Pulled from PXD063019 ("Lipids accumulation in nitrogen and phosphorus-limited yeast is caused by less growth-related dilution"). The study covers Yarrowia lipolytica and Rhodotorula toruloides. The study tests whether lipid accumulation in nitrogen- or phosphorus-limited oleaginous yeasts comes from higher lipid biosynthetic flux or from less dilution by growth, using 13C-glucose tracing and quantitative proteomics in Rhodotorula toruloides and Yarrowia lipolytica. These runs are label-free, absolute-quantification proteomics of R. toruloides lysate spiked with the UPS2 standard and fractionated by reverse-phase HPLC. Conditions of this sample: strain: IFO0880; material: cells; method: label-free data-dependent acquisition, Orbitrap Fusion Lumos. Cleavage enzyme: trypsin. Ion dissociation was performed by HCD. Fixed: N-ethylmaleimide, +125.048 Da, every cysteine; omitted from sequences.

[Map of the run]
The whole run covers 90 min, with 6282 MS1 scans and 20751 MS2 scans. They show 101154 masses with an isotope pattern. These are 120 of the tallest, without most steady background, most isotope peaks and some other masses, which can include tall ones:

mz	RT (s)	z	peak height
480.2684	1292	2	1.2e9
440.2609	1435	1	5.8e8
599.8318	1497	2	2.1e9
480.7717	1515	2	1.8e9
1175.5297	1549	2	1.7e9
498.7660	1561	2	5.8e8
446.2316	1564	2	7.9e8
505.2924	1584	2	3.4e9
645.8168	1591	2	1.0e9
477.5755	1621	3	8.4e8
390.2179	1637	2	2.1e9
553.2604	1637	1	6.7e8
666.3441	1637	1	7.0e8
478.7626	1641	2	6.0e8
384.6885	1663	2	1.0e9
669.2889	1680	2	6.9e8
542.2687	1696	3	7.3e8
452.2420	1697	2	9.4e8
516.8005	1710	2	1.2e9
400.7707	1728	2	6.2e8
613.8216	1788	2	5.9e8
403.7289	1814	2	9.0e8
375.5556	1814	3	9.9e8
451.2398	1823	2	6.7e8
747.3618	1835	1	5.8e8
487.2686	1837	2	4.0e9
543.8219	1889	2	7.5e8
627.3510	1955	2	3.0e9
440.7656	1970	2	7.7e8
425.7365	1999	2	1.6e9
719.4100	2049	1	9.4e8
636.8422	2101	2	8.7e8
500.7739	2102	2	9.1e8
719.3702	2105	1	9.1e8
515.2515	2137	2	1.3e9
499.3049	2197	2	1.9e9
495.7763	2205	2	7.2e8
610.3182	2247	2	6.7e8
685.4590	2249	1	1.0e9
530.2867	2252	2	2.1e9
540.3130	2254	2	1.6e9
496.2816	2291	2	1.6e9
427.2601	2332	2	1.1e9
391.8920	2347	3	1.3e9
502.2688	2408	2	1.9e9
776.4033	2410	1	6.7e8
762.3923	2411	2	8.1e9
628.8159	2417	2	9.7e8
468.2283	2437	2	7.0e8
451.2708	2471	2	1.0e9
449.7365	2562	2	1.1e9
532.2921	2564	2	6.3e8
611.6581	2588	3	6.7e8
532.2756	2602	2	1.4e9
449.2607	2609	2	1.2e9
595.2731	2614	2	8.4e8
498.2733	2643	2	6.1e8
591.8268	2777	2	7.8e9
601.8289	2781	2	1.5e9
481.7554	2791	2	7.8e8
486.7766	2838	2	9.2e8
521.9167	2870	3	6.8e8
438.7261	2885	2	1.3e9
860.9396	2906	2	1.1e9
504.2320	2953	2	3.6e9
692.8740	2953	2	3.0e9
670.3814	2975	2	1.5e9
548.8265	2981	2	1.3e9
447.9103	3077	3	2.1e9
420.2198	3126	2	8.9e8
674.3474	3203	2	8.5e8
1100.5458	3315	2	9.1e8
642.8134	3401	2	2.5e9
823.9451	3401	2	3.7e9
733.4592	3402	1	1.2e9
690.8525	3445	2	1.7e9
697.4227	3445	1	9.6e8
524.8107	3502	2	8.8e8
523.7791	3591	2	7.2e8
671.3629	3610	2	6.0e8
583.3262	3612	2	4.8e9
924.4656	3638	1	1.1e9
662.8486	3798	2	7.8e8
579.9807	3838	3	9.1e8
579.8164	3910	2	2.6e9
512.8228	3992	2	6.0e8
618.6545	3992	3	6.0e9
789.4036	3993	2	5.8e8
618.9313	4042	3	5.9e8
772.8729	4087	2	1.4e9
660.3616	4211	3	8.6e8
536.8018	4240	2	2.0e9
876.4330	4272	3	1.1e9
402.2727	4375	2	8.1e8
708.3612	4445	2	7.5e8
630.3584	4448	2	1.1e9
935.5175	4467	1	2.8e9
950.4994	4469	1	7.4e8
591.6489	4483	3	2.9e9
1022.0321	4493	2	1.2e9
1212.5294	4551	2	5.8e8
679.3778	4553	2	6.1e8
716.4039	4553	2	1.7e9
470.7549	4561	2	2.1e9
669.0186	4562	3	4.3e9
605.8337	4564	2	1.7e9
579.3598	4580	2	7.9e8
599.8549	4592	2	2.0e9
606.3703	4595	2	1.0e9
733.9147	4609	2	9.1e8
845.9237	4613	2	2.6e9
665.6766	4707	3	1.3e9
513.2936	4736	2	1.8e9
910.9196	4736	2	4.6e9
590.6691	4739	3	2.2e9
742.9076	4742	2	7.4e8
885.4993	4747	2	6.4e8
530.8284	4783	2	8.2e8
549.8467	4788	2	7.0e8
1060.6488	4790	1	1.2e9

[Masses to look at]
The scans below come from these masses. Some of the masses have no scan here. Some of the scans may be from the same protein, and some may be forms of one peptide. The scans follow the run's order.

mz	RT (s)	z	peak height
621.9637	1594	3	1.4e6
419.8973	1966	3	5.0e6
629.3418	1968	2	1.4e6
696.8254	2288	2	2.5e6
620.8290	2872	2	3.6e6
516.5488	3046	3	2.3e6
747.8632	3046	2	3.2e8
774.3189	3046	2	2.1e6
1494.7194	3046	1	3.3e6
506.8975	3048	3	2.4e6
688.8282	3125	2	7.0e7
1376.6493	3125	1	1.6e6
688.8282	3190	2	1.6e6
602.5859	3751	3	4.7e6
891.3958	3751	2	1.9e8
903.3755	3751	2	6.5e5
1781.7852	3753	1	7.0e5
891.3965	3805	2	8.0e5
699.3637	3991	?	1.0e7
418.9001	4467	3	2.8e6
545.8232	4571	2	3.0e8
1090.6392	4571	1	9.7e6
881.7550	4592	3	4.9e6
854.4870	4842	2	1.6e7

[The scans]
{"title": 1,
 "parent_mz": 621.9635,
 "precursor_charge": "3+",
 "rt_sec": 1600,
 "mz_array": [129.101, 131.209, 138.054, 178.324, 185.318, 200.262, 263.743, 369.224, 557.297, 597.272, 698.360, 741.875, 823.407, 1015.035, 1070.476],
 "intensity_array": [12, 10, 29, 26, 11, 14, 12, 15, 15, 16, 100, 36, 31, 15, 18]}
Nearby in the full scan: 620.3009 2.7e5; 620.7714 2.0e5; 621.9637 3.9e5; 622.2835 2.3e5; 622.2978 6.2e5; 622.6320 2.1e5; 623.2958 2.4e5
Explained peaks:
- y3+ +PPR, 369.22
- y11++, 557.30
- y15++, 698.36
- y16++ +S, 741.88
- y17++ +Y, 823.41
Sequence: AM(ox)YSPGGAYGGQPGGKPPR
Certainty: probable
Next best: none

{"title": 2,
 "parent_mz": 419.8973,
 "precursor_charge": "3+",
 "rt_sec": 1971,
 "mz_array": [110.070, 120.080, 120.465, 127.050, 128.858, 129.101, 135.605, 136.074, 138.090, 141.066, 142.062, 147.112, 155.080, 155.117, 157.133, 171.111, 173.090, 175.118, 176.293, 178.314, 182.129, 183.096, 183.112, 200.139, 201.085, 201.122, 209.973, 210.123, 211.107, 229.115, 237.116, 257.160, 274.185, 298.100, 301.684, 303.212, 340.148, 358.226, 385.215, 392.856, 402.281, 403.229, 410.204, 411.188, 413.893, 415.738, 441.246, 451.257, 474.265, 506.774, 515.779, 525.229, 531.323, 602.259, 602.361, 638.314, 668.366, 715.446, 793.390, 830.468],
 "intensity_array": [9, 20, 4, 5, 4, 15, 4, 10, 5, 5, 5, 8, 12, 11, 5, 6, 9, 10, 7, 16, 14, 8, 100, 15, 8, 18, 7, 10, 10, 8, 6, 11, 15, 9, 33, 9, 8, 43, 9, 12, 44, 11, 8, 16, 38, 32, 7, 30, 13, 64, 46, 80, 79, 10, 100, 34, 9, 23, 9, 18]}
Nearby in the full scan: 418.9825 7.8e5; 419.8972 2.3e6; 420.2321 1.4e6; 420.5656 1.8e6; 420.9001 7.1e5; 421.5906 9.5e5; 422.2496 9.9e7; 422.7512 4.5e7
Explained peaks:
- y1+ +K, 147.11
- y2+ +R, 303.21
- y3+ +V, 402.28
- y4+ +E, 531.32
- y5+ +A, 602.36
- y5++, 301.68
- y6+ +L, 715.45
- y6++, 358.23
- y7+ +D, 830.47
- y7++, 415.74
- y8++ +A, 451.26
- y9++ +E, 515.78
- y1-H2O+, 129.10
- y4-H2O++, 257.16
- y9-H2O++, 506.77
- b2-H2O+, 210.12
- b2-NH3+, 211.11
- b3-NH3+, 340.15
- b4-H2O+, 410.20
- b4-NH3+, 411.19
- b5-H2O+, 525.23
- b6-H2O+, 638.31
- a2+, 200.14
- precursor-H2O+++, 413.89
- int EA-CO, 173.09
- int EA, 201.09
- int VE-CO, 201.12
- int VE, 229.12
- int EVR, 385.22
Sequence: QVEADLAEVRK
Certainty: secure
Next best: none

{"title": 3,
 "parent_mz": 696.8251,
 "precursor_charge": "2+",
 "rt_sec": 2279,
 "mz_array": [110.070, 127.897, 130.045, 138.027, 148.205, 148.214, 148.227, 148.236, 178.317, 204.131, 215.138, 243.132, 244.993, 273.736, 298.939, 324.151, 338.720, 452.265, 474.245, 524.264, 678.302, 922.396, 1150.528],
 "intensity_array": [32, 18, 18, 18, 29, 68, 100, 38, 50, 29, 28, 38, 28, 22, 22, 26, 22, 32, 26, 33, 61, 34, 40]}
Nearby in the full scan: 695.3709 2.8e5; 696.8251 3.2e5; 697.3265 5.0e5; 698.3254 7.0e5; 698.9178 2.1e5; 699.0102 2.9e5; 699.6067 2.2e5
Explained peaks:
- y2+ +GK, 204.13
- y7+, 922.40
- y9+ +EV, 1150.53
- b2+ +LE, 243.13
- a2+, 215.14
Sequence: LEEVM(ox)QQWEGK
Certainty: probable
Next best: none

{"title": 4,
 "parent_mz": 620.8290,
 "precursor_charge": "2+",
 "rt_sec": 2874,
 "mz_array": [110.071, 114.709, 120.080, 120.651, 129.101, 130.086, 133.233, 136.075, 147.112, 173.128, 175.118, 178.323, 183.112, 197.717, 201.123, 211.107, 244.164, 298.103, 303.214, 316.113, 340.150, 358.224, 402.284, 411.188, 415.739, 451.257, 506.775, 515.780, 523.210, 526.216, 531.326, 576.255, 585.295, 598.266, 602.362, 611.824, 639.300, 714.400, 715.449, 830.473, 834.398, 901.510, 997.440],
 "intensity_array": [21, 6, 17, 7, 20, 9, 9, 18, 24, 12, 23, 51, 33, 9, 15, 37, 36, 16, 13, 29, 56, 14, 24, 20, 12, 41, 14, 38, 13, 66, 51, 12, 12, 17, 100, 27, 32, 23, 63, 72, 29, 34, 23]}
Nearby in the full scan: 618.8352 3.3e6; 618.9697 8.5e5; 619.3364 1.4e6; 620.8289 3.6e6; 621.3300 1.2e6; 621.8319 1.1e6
Relative to scan 2, the neutral mass is about 17.03 Da lighter. The peaks in common include scan 2's y4+, y5+, y6+, y6++, y7+, y7++, y8++ and y9++.
Explained peaks:
- y1+ +K, 147.11
- y2+ +R, 303.21
- y3+ +V, 402.28
- y4+ +E, 531.33
- y5+ +A, 602.36
- y6+ +L, 715.45
- y6++, 358.22
- y7+ +D, 830.47
- y7++, 415.74
- y8+ +A, 901.51
- y8++, 451.26
- y9++ +E, 515.78
- b2+ +(pyro)-QV, 211.11
- b3+ +E, 340.15
- b4+ +A, 411.19
- b5+ +D, 526.22
- b6+ +L, 639.30
- y1-H2O+, 129.10
- y1-NH3+, 130.09
- y9-H2O++, 506.78
- a2+, 183.11
- precursor-H2O++, 611.82
- int EAD-H2O, 298.10
- int EAD, 316.11
Sequence: (pyro)-QVEADLAEVRK
Certainty: secure
Next best: none

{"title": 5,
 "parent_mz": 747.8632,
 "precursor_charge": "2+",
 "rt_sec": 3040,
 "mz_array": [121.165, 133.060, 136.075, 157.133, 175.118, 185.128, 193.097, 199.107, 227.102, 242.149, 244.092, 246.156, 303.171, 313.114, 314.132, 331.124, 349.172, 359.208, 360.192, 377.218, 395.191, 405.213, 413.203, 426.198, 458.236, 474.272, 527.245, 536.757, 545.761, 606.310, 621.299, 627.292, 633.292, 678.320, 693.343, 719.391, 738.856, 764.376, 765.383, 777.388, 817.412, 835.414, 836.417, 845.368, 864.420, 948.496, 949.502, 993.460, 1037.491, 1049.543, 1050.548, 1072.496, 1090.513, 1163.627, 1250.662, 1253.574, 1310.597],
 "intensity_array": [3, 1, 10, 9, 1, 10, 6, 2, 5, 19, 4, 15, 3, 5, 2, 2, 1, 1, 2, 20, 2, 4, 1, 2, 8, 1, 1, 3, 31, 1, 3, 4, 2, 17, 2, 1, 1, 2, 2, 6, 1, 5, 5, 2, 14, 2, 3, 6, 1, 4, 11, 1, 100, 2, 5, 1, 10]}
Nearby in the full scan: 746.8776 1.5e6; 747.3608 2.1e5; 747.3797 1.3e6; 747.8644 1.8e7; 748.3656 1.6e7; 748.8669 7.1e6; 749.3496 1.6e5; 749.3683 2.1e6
Explained peaks:
- y1+ +R, 175.12
- y2+ +A, 246.16
- y4+ +PD, 458.24
- y5+ +Y, 621.30
- y6+ +G, 678.32
- y7+ +V, 777.39
- y8+ +S, 864.42
- y9+ +E, 993.46
- y10+ +P, 1090.51
- y10++, 545.76
- y11+ +Y, 1253.57
- y11++, 627.29
- y12+ +G, 1310.60
- b2+ +AL, 185.13
- b3+ +G, 242.15
- b4+ +Y, 405.21
- b8+, 817.41
- b10+ +GY, 1037.49
- y10-H2O+, 1072.50
- y10-H2O++, 536.76
- a2+, 157.13
- a4+, 377.22
- precursor-H2O++, 738.86
- int PE-CO, 199.11
- int PE, 227.10
- int PES, 314.13
- int PESV, 413.20
- imm(Y), 136.08
Sequence: ALGYPESVGYPDAR
Certainty: secure
Next best: none
Likely interfering peptide: DQSITIAASSGLSDK, 2+, precursor 746.88. Ions: b2+ 244.09, b3+ 331.12, y3+ 349.17, y6+ 606.31, y7+ 693.34, y8+ 764.38, y9+ 835.41, y10+ 948.50, y11+ 1049.54

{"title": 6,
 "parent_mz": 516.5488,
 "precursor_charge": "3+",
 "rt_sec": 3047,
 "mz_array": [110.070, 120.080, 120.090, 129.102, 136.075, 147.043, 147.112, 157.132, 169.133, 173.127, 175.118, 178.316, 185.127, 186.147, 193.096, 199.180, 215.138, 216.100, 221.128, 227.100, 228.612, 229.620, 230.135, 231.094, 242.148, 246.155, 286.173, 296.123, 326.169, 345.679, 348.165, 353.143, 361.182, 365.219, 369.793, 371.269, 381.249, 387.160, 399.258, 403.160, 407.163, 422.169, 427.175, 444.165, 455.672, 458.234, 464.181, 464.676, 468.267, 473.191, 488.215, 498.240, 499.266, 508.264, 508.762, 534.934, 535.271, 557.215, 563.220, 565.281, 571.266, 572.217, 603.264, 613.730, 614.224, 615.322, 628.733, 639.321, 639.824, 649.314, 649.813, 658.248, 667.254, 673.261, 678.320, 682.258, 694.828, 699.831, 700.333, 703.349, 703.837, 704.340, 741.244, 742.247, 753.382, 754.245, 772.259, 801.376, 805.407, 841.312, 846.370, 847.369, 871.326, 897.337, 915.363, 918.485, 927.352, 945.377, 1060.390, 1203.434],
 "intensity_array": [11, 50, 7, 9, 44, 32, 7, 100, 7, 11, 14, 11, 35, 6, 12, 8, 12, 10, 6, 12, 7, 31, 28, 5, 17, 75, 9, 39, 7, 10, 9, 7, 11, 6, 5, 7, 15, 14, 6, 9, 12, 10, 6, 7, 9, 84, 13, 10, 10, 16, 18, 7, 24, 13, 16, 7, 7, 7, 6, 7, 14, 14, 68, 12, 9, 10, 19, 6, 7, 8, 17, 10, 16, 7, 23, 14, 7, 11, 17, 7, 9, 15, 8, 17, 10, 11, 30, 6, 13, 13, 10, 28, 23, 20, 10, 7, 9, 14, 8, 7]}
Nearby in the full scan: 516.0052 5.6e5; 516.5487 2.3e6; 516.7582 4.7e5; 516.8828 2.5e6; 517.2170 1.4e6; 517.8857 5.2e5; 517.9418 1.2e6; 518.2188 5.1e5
Compared with scan 5, the neutral mass is about 52.91 Da heavier. The peaks in common include scan 5's b2+, b3+, y1+, y2+, y4+ and y6+. Moved by the same mass, divided by the ion's charge: scan 5's y10++ to 572.22.
Explained peaks:
- y1+ +R, 175.12
- y2+ +A, 246.16
- y3+ +D, 361.18
- y4+ +P, 458.23
- y4++, 229.62
- y6+ +GY, 678.32
- y10++, 572.22
- y12++ +GY, 682.26
- b2+ +AL, 185.13
- b3+ +G, 242.15
- b9+, 927.35
- y10-H2O++, 563.22
- y12-H2O++, 673.26
- a2+, 157.13
- imm(Y), 136.08
Sequence: ALGYPESVGYPDAR plus an iron(III) ion in place of three protons (+52.911 Da), site not determined
Certainty: probable
Next best: none

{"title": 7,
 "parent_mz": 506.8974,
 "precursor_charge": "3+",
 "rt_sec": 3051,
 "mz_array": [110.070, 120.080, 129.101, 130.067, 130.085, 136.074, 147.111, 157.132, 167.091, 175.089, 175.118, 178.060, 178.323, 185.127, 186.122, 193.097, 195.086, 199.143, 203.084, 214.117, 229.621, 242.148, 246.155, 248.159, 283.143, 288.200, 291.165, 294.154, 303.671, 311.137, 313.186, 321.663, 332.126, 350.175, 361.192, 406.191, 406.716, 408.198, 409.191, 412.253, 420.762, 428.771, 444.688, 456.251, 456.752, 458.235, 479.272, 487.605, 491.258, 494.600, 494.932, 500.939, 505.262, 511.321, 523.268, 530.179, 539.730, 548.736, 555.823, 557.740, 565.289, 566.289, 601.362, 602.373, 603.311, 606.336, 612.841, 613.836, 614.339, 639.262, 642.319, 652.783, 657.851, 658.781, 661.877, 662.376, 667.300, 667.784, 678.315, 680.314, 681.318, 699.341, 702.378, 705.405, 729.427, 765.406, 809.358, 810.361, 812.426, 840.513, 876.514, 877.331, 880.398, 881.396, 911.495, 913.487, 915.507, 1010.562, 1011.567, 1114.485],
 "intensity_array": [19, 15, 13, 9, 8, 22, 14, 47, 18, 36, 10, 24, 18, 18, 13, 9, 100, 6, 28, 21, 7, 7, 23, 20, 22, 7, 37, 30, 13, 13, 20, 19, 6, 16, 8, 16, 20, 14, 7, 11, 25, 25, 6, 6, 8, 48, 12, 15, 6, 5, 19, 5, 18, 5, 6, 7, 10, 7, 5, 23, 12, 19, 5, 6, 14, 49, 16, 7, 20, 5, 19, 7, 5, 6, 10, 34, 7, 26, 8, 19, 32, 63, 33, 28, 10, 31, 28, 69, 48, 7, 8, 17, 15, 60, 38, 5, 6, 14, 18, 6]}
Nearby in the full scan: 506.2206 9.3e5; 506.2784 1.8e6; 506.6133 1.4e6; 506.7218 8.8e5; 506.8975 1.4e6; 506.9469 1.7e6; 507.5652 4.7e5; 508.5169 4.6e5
Explained peaks:
- y1+ +R, 175.12
- y2+ +A, 246.16
- y4+ +PD, 458.24
- y4++, 229.62
- y6+ +GY, 678.32
- y10+, 1114.49
- y10++, 557.74
- y11++ +Y, 639.26
- y12++ +G, 667.78
- b2+ +AL, 185.13
- b3+ +G, 242.15
- y10-H2O++, 548.74
- y12-H2O++, 658.78
- a2+, 157.13
- imm(Y), 136.07
Sequence: ALGYPESVGYPDAR plus an aluminium ion in place of three protons (+23.958 Da), site not determined
Certainty: uncertain
Next best: none

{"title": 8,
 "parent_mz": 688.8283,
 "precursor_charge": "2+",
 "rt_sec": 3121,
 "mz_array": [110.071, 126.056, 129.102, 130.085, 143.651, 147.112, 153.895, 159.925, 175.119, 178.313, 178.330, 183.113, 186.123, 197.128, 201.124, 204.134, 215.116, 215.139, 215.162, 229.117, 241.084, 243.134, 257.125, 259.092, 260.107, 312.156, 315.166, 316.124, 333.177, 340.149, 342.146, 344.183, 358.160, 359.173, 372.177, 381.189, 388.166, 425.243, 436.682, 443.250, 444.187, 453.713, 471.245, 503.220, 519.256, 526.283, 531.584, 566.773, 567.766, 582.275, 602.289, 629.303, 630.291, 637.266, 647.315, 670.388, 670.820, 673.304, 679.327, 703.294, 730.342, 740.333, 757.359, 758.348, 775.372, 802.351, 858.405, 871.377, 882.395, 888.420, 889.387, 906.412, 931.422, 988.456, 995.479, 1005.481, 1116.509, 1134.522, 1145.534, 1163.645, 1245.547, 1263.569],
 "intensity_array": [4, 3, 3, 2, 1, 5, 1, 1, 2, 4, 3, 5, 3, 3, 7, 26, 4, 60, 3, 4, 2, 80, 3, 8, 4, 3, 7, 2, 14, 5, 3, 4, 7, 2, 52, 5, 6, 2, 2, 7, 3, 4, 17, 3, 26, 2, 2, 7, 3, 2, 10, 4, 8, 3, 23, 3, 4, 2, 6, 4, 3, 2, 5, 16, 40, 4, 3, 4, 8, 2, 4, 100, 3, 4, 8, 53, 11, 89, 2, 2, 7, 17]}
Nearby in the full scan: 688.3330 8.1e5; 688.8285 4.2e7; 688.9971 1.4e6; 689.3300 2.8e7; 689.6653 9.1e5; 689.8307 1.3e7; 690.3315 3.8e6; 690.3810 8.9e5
Compared with scan 3, the neutral mass is about 15.99 Da lighter. Recurring here: scan 3's b2+ and y2+. Moved by the same mass: that scan's y7+ to 906.41, y9+ to 1134.52.
Explained peaks:
- y1+ +K, 147.11
- y2+ +G, 204.13
- y3+ +E, 333.18
- y4+ +W, 519.26
- y5+ +Q, 647.32
- y6+ +Q, 775.37
- y7+ +M, 906.41
- y7++, 453.71
- y8+ +V, 1005.48
- y9+ +E, 1134.52
- y9++, 567.77
- y10+ +E, 1263.57
- b2+ +LE, 243.13
- b3+ +E, 372.18
- b4+ +V, 471.25
- b5+ +M, 602.29
- b6+ +Q, 730.34
- b7+ +Q, 858.41
- y1-H2O+, 129.10
- y1-NH3+, 130.09
- y2-H2O+, 186.12
- y3-H2O+, 315.17
- y5-H2O+, 629.30
- y5-NH3+, 630.29
- y6-H2O+, 757.36
- y6-NH3+, 758.35
- y7-NH3+, 889.39
- y8-NH3+, 988.46
- y9-H2O+, 1116.51
- y10-H2O+, 1245.55
- a2+, 215.14
- a3+, 344.18
- a4+, 443.25
- int EV-CO, 201.12
- int EV, 229.12
- int EE-H2O, 241.08
- int QQ, 257.13
- int EE, 259.09
- int MQ, 260.11
- int EEV-H2O, 340.15
- int EEV, 358.16
- int VMQ, 359.17
- int MQQ, 388.17
- int QWE, 444.19
Sequence: LEEVMQQWEGK
Certainty: secure
Next best: none

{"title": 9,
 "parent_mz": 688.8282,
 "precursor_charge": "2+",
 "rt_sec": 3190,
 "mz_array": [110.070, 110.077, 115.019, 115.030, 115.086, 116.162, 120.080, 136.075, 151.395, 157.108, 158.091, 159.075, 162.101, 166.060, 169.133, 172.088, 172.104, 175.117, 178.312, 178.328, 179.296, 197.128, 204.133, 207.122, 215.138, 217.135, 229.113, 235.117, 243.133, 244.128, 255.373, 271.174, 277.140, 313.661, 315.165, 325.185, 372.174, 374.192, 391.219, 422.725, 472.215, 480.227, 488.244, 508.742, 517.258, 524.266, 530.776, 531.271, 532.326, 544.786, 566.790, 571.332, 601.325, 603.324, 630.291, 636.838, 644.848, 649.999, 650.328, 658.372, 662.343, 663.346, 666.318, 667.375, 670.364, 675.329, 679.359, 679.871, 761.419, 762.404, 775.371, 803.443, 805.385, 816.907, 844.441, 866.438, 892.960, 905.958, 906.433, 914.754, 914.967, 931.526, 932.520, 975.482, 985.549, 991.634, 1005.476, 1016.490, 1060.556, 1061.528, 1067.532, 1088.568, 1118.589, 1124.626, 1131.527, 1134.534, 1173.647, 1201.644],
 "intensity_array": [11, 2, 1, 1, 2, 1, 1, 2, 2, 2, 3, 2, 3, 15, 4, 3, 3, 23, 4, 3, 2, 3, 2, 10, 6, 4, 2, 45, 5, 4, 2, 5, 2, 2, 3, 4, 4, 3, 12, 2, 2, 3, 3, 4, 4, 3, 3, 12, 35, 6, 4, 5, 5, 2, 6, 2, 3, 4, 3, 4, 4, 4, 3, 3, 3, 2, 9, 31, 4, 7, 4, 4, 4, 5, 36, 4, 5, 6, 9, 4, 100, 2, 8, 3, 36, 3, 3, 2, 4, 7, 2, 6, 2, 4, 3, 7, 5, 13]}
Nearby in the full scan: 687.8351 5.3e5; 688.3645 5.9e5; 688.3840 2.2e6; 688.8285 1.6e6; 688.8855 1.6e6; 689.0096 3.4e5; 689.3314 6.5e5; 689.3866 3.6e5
Same precursor as scan 8. The peaks in common include scan 8's b2+, b3+, y2+, y6+ and y8+.
Explained peaks:
- y2+ +GK, 204.13
- y6+, 775.37
- y8+ +VM, 1005.48
- b2+ +LE, 243.13
- b3+ +E, 372.17
- y3-H2O+, 315.17
- y5-NH3+, 630.29
- a2+, 215.14
Sequence: LEEVMQQWEGK
Certainty: probable
Next best: none
Likely interfering peptide: AREDVYAGPDNAISVTPMR, 3+, precursor 688.00. Ions: y1+ 175.12, b4+ 472.22, y5+ 603.32, y7+ 803.44, b7+ 805.39

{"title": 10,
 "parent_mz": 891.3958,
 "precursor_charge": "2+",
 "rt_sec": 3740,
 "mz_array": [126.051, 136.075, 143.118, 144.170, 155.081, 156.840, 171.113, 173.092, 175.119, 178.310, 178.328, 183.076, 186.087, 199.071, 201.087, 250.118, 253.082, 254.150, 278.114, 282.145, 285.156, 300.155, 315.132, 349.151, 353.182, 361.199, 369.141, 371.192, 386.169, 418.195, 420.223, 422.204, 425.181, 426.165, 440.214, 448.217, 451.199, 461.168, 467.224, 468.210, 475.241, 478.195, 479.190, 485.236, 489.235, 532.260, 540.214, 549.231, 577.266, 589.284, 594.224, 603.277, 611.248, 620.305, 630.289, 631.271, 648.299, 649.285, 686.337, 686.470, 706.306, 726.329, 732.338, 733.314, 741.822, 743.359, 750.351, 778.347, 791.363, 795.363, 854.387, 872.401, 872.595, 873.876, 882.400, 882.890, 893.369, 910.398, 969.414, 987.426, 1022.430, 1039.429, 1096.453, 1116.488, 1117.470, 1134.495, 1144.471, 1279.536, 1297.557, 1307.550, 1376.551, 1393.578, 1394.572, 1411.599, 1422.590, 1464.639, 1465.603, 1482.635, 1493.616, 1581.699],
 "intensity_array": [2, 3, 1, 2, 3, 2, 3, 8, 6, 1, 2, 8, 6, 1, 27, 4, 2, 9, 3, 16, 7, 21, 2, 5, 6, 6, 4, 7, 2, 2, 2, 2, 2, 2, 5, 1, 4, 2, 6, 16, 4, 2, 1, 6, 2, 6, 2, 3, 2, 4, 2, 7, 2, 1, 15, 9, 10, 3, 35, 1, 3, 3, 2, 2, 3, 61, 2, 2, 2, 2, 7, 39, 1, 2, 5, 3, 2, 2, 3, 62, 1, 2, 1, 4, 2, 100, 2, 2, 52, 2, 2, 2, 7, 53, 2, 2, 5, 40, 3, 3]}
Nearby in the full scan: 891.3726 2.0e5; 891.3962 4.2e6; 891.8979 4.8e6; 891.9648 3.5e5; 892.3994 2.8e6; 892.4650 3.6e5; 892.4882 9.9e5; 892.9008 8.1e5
Explained peaks:
- y1+ +R, 175.12
- y2+ +W, 361.20
- y3+ +N, 475.24
- y4+ +G, 532.26
- y5+ +G, 589.28
- y6+ +P, 686.34
- y7+ +G, 743.36
- y8+ +E, 872.40
- y9+ +D, 987.43
- y10+ +F, 1134.50
- y11+ +Y, 1297.56
- y11++, 649.29
- y12+ +N, 1411.60
- y12++, 706.31
- y13+ +A, 1482.64
- y13++, 741.82
- y14+ +V, 1581.70
- y14++, 791.36
- b2+ +EA, 201.09
- b3+ +V, 300.16
- b4+ +A, 371.19
- b5+ +N, 485.24
- b6+ +Y, 648.30
- b7+ +F, 795.36
- b8+ +D, 910.40
- b9+ +E, 1039.43
- b10+ +G, 1096.45
- b13+ +PGG, 1307.55
- y7-NH3+, 726.33
- y8-H2O+, 854.39
- y9-H2O+, 969.41
- y10-H2O+, 1116.49
- y10-NH3+, 1117.47
- y11-H2O+, 1279.54
- y12-NH3+, 1394.57
- y13-H2O+, 1464.64
- y13-NH3+, 1465.60
- y13-NH3++, 733.31
- b2-H2O+, 183.08
- b3-H2O+, 282.15
- b4-H2O+, 353.18
- b5-H2O+, 467.22
- b5-NH3+, 468.21
- b6-H2O+, 630.29
- b6-NH3+, 631.27
- b7-NH3+, 778.35
- b8-NH3+, 893.37
- a2+, 173.09
- a6+, 620.31
- precursor-H2O++, 882.40
- precursor-NH3++, 882.89
- int AV-CO, 143.12
- int GP, 155.08
- int AV, 171.11
- int AN, 186.09
- int NY-CO, 250.12
- int NY, 278.11
- int VAN, 285.16
- int ANY, 349.15
- int NYF, 425.18
- int YFD, 426.17
- int VANY, 448.22
- imm(Y), 136.08
Sequence: EAVANYFDEGPGGNWR
Certainty: secure
Next best: none

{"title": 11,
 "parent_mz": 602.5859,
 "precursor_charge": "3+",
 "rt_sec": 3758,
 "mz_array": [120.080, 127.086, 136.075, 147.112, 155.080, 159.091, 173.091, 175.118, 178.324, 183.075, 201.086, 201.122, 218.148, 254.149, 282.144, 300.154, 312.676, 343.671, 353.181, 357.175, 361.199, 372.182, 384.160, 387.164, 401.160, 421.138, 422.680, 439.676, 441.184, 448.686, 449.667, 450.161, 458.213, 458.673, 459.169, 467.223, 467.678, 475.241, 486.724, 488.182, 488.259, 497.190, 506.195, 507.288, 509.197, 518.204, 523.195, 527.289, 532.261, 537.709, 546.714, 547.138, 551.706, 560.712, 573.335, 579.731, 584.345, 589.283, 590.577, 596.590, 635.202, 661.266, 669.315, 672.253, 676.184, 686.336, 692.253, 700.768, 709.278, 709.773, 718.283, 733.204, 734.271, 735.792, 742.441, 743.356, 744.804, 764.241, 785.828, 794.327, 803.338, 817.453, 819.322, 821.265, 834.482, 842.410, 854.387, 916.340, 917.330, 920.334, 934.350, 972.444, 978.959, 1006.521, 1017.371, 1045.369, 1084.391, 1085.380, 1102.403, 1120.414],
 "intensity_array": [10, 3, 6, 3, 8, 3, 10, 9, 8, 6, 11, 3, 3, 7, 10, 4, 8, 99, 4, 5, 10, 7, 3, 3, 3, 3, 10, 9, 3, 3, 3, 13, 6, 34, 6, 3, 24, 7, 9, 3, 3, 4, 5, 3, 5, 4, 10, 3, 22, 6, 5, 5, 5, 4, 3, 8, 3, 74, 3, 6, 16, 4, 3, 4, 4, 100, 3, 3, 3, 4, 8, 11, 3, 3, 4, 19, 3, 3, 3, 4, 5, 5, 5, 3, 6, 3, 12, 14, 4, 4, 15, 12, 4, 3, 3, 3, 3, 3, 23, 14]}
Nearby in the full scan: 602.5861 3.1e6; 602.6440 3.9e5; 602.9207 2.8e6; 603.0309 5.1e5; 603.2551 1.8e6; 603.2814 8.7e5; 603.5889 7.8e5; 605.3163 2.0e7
Against scan 10, this peptide measures about 23.96 Da heavier. Recurring here: scan 10's b3+, y1+, y2+, y3+, y4+, y5+, y6+ and y7+. Moved by the same mass, divided by the ion's charge: that scan's b8+ to 934.35, b10+ to 1120.41, y11++ to 661.27, y12++ to 718.28, y14++ to 803.34.
Explained peaks:
- y1+ +R, 175.12
- y2+ +W, 361.20
- y3+ +N, 475.24
- y4+ +G, 532.26
- y5+ +G, 589.28
- y6+ +P, 686.34
- y6++, 343.67
- y7+ +G, 743.36
- y7++, 372.18
- y9++ +D(al)E, 506.20
- y10++ +F, 579.73
- y11++ +Y, 661.27
- y12++ +N, 718.28
- y14++ +VA, 803.34
- b2+ +EA, 201.09
- b3+ +V, 300.15
- b8+, 934.35
- b10+ +EG, 1120.41
- y3-NH3+, 458.21
- y6-NH3+, 669.32
- y8-H2O+, 854.39
- y9-H2O++, 497.19
- y12-H2O++, 709.28
- y12-NH3++, 709.77
- y14-H2O++, 794.33
- b2-H2O+, 183.08
- b3-H2O+, 282.14
- b4-H2O+, 353.18
- b5-H2O+, 467.22
- b8-H2O+, 916.34
- b8-NH3+, 917.33
- b10-H2O+, 1102.40
- a2+, 173.09
- int GP-CO, 127.09
- int GP, 155.08
- imm(F), 120.08
- imm(Y), 136.08
- imm(W), 159.09
Sequence: EAVANYFDEGPGGNWR, carrying an aluminium ion in place of three protons (+23.958 Da) at an undetermined site
Certainty: probable
Next best: none

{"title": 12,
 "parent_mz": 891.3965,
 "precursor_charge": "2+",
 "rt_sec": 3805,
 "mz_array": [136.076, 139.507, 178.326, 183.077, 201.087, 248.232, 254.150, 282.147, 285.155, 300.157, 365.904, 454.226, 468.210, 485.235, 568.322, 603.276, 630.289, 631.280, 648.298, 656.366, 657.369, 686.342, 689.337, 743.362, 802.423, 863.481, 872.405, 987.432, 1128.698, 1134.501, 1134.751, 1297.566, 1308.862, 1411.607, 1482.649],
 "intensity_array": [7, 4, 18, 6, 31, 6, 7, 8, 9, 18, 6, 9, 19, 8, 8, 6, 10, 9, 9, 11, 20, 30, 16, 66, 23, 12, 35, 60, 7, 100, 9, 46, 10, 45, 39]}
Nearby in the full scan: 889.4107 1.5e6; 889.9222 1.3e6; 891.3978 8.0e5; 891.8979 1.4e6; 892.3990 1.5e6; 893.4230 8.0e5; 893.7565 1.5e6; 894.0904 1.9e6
The same precursor as scan 10. Shared peaks include that scan's y6+, y7+, y8+, y9+, y10+, y11+, y12+ and y13+.
Explained peaks:
- y6+, 686.34
- y7+ +G, 743.36
- y8+ +E, 872.41
- y9+ +D, 987.43
- y10+ +F, 1134.50
- y11+ +Y, 1297.57
- y12+ +N, 1411.61
- y13+ +A, 1482.65
- b2+ +EA, 201.09
- b3+ +V, 300.16
- b5+ +AN, 485.24
- b6+ +Y, 648.30
- b2-H2O+, 183.08
- b3-H2O+, 282.15
- b5-NH3+, 468.21
- b6-H2O+, 630.29
- b6-NH3+, 631.28
- int VAN, 285.16
- imm(Y), 136.08
Sequence: EAVANYFDEGPGGNWR
Certainty: secure
Next best: none

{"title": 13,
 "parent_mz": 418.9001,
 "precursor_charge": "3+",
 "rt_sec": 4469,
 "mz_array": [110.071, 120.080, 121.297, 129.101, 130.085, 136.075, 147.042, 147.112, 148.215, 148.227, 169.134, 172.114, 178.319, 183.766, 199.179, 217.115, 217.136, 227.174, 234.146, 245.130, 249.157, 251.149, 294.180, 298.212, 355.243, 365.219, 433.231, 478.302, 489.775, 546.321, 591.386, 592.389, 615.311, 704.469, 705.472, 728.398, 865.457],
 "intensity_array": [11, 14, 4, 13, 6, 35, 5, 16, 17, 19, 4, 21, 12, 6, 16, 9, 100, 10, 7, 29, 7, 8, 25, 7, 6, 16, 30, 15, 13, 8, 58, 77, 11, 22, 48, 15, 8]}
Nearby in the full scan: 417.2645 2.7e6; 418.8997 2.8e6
Explained peaks:
- y1+ +K, 147.11
- y2+ +S, 234.15
- y5+ +FSF, 615.31
- y6+ +L, 728.40
- y7+ +H, 865.46
- y7++, 433.23
- y8++ +I, 489.78
- y9++ +L, 546.32
- y1-H2O+, 129.10
- y1-NH3+, 130.09
- y2-NH3+, 217.12
- a2+, 249.16
- imm(H), 110.07
- imm(F), 120.08
- imm(Y), 136.08
Sequence: YLIHLFSFSK
Certainty: secure
Next best: none

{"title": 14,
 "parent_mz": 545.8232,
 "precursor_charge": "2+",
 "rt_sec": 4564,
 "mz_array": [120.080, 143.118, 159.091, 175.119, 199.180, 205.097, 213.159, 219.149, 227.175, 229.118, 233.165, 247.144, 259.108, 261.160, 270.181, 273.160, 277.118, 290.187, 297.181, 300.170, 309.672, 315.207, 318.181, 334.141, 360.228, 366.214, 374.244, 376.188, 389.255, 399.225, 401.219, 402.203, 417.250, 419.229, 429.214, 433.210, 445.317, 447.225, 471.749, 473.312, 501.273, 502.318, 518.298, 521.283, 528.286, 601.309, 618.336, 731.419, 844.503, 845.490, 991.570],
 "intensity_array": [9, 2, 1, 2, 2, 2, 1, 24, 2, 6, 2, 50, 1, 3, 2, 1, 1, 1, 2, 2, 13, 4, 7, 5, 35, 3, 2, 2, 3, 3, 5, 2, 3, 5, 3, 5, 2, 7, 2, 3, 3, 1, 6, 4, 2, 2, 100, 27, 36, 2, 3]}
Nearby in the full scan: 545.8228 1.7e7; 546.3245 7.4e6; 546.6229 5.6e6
Explained peaks:
- y1+ +R, 175.12
- y5+, 521.28
- y6+ +P, 618.34
- y6++, 309.67
- y7+ +L, 731.42
- y7++, 366.21
- y8+ +I, 844.50
- y9+ +F, 991.57
- b2+ +VF, 247.14
- b3+ +I, 360.23
- b4+ +L, 473.31
- y6-NH3+, 601.31
- a2+, 219.15
- a4+, 445.32
- int IL-CO, 199.18
- int IL, 227.18
- int FI-CO, 233.17
- int FI, 261.16
- int FIL, 374.24
- imm(F), 120.08
Sequence: VFILPGAAFR
Certainty: secure
Next best: none

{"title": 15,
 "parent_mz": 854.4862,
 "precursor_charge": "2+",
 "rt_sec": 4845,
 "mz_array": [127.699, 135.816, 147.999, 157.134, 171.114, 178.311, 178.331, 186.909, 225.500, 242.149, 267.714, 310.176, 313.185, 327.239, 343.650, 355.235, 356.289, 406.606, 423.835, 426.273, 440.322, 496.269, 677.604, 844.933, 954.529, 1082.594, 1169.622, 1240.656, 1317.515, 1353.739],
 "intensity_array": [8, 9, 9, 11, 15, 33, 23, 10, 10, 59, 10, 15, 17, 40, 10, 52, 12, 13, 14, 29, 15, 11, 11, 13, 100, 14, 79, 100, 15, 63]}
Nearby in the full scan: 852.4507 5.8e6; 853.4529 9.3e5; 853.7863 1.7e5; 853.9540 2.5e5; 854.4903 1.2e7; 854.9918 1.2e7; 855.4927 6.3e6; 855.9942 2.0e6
Explained peaks:
- y2+ +YK, 310.18
- y8+, 954.53
- y9+ +Q, 1082.59
- y10+ +S, 1169.62
- y11+ +A, 1240.66
- y12+ +I, 1353.74
- b2+ +LG, 171.11
- b3+ +A, 242.15
- b4+ +I, 355.24
- a4+, 327.24
Sequence: LGAIIASQPFLTSVYK
Certainty: secure
Next best: none

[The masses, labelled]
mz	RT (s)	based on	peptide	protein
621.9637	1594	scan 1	AM(ox)YSPGGAYGGQPGGKPPR	BY PROTMAP: gi|472586790|gb|EMS24309.1| protein kinase Yak1 [Rhodosporidium toruloides NP11] gi|647398203|emb|CDR41875.1| RHTO0S06e07360g1_1 [Rhodosporidium toruloides] (A0A0K3CBZ9)
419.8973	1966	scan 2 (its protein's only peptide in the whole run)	QVEADLAEVRK	Sas10 C-terminal domain-containing protein (A0A2S9ZXJ6) (rests on one peptide)
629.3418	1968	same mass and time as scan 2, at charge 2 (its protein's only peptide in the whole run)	QVEADLAEVRK	Sas10 C-terminal domain-containing protein (A0A2S9ZXJ6) (rests on one peptide)
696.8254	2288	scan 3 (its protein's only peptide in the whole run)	LEEVM(ox)QQWEGK	Adenine deaminase (A0A0K3CL68) (rests on one peptide)
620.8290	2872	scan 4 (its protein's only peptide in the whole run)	(pyro)-QVEADLAEVRK	Sas10 C-terminal domain-containing protein (A0A2S9ZXJ6) (rests on one peptide)
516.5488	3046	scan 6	ALGYPESVGYPDAR plus an iron(III) ion in place of three protons (+52.911 Da), site not determined	Tyrosine aminotransferase (A0A2T0A5M2)
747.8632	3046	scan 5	ALGYPESVGYPDAR	Tyrosine aminotransferase (A0A2T0A5M2)
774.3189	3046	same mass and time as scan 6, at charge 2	ALGYPESVGYPDAR with an iron(III) ion in place of three protons (+52.911 Da); the site is not settled	Tyrosine aminotransferase (A0A2T0A5M2)
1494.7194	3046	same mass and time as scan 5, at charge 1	ALGYPESVGYPDAR	Tyrosine aminotransferase (A0A2T0A5M2)
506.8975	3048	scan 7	ALGYPESVGYPDAR + an aluminium ion in place of three protons (+23.958 Da) (site open) (only a guess)	Tyrosine aminotransferase (A0A2T0A5M2), if the peptide is right
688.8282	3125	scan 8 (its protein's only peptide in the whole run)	LEEVMQQWEGK	Adenine deaminase (A0A0K3CL68) (rests on one peptide)
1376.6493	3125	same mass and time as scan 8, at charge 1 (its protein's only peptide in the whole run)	LEEVMQQWEGK	Adenine deaminase (A0A0K3CL68) (rests on one peptide)
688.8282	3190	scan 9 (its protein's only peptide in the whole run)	LEEVMQQWEGK	Adenine deaminase (A0A0K3CL68) (rests on one peptide)
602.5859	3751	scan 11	EAVANYFDEGPGGNWR + an aluminium ion in place of three protons (+23.958 Da) (site open)	Tyrosine aminotransferase (A0A2T0A5M2)
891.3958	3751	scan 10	EAVANYFDEGPGGNWR	Tyrosine aminotransferase (A0A2T0A5M2)
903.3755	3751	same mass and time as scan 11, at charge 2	EAVANYFDEGPGGNWR with an aluminium ion in place of three protons (+23.958 Da) (unlocalised)	Tyrosine aminotransferase (A0A2T0A5M2)
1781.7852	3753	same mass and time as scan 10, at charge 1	EAVANYFDEGPGGNWR	Tyrosine aminotransferase (A0A2T0A5M2)
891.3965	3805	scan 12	EAVANYFDEGPGGNWR	Tyrosine aminotransferase (A0A2T0A5M2)
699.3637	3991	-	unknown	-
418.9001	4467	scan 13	YLIHLFSFSK	Pyridoxal phosphate-dependent transferase (A0A0K3CCW2)
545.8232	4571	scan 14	VFILPGAAFR	Tyrosine aminotransferase (A0A2T0A5M2)
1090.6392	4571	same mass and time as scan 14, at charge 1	VFILPGAAFR	Tyrosine aminotransferase (A0A2T0A5M2)
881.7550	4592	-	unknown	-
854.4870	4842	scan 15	LGAIIASQPFLTSVYK	Pyridoxal phosphate-dependent transferase (A0A0K3CCW2)

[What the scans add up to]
- Scans 5, 6, 10, 11, 12 and 14: 3 peptides of Tyrosine aminotransferase (AAT19DRAFT_16065, A0A2T0A5M2). These scans cover residues 92-121 and 406-415 of its 450 residues. Scan 7 may belong here too.
- Scans 13 and 15: 2 peptides of Pyridoxal phosphate-dependent transferase (FGENESH: predicted gene_5.154, A0A0K3CCW2). These scans cover residues 237-246 and 255-270 of its 408 residues.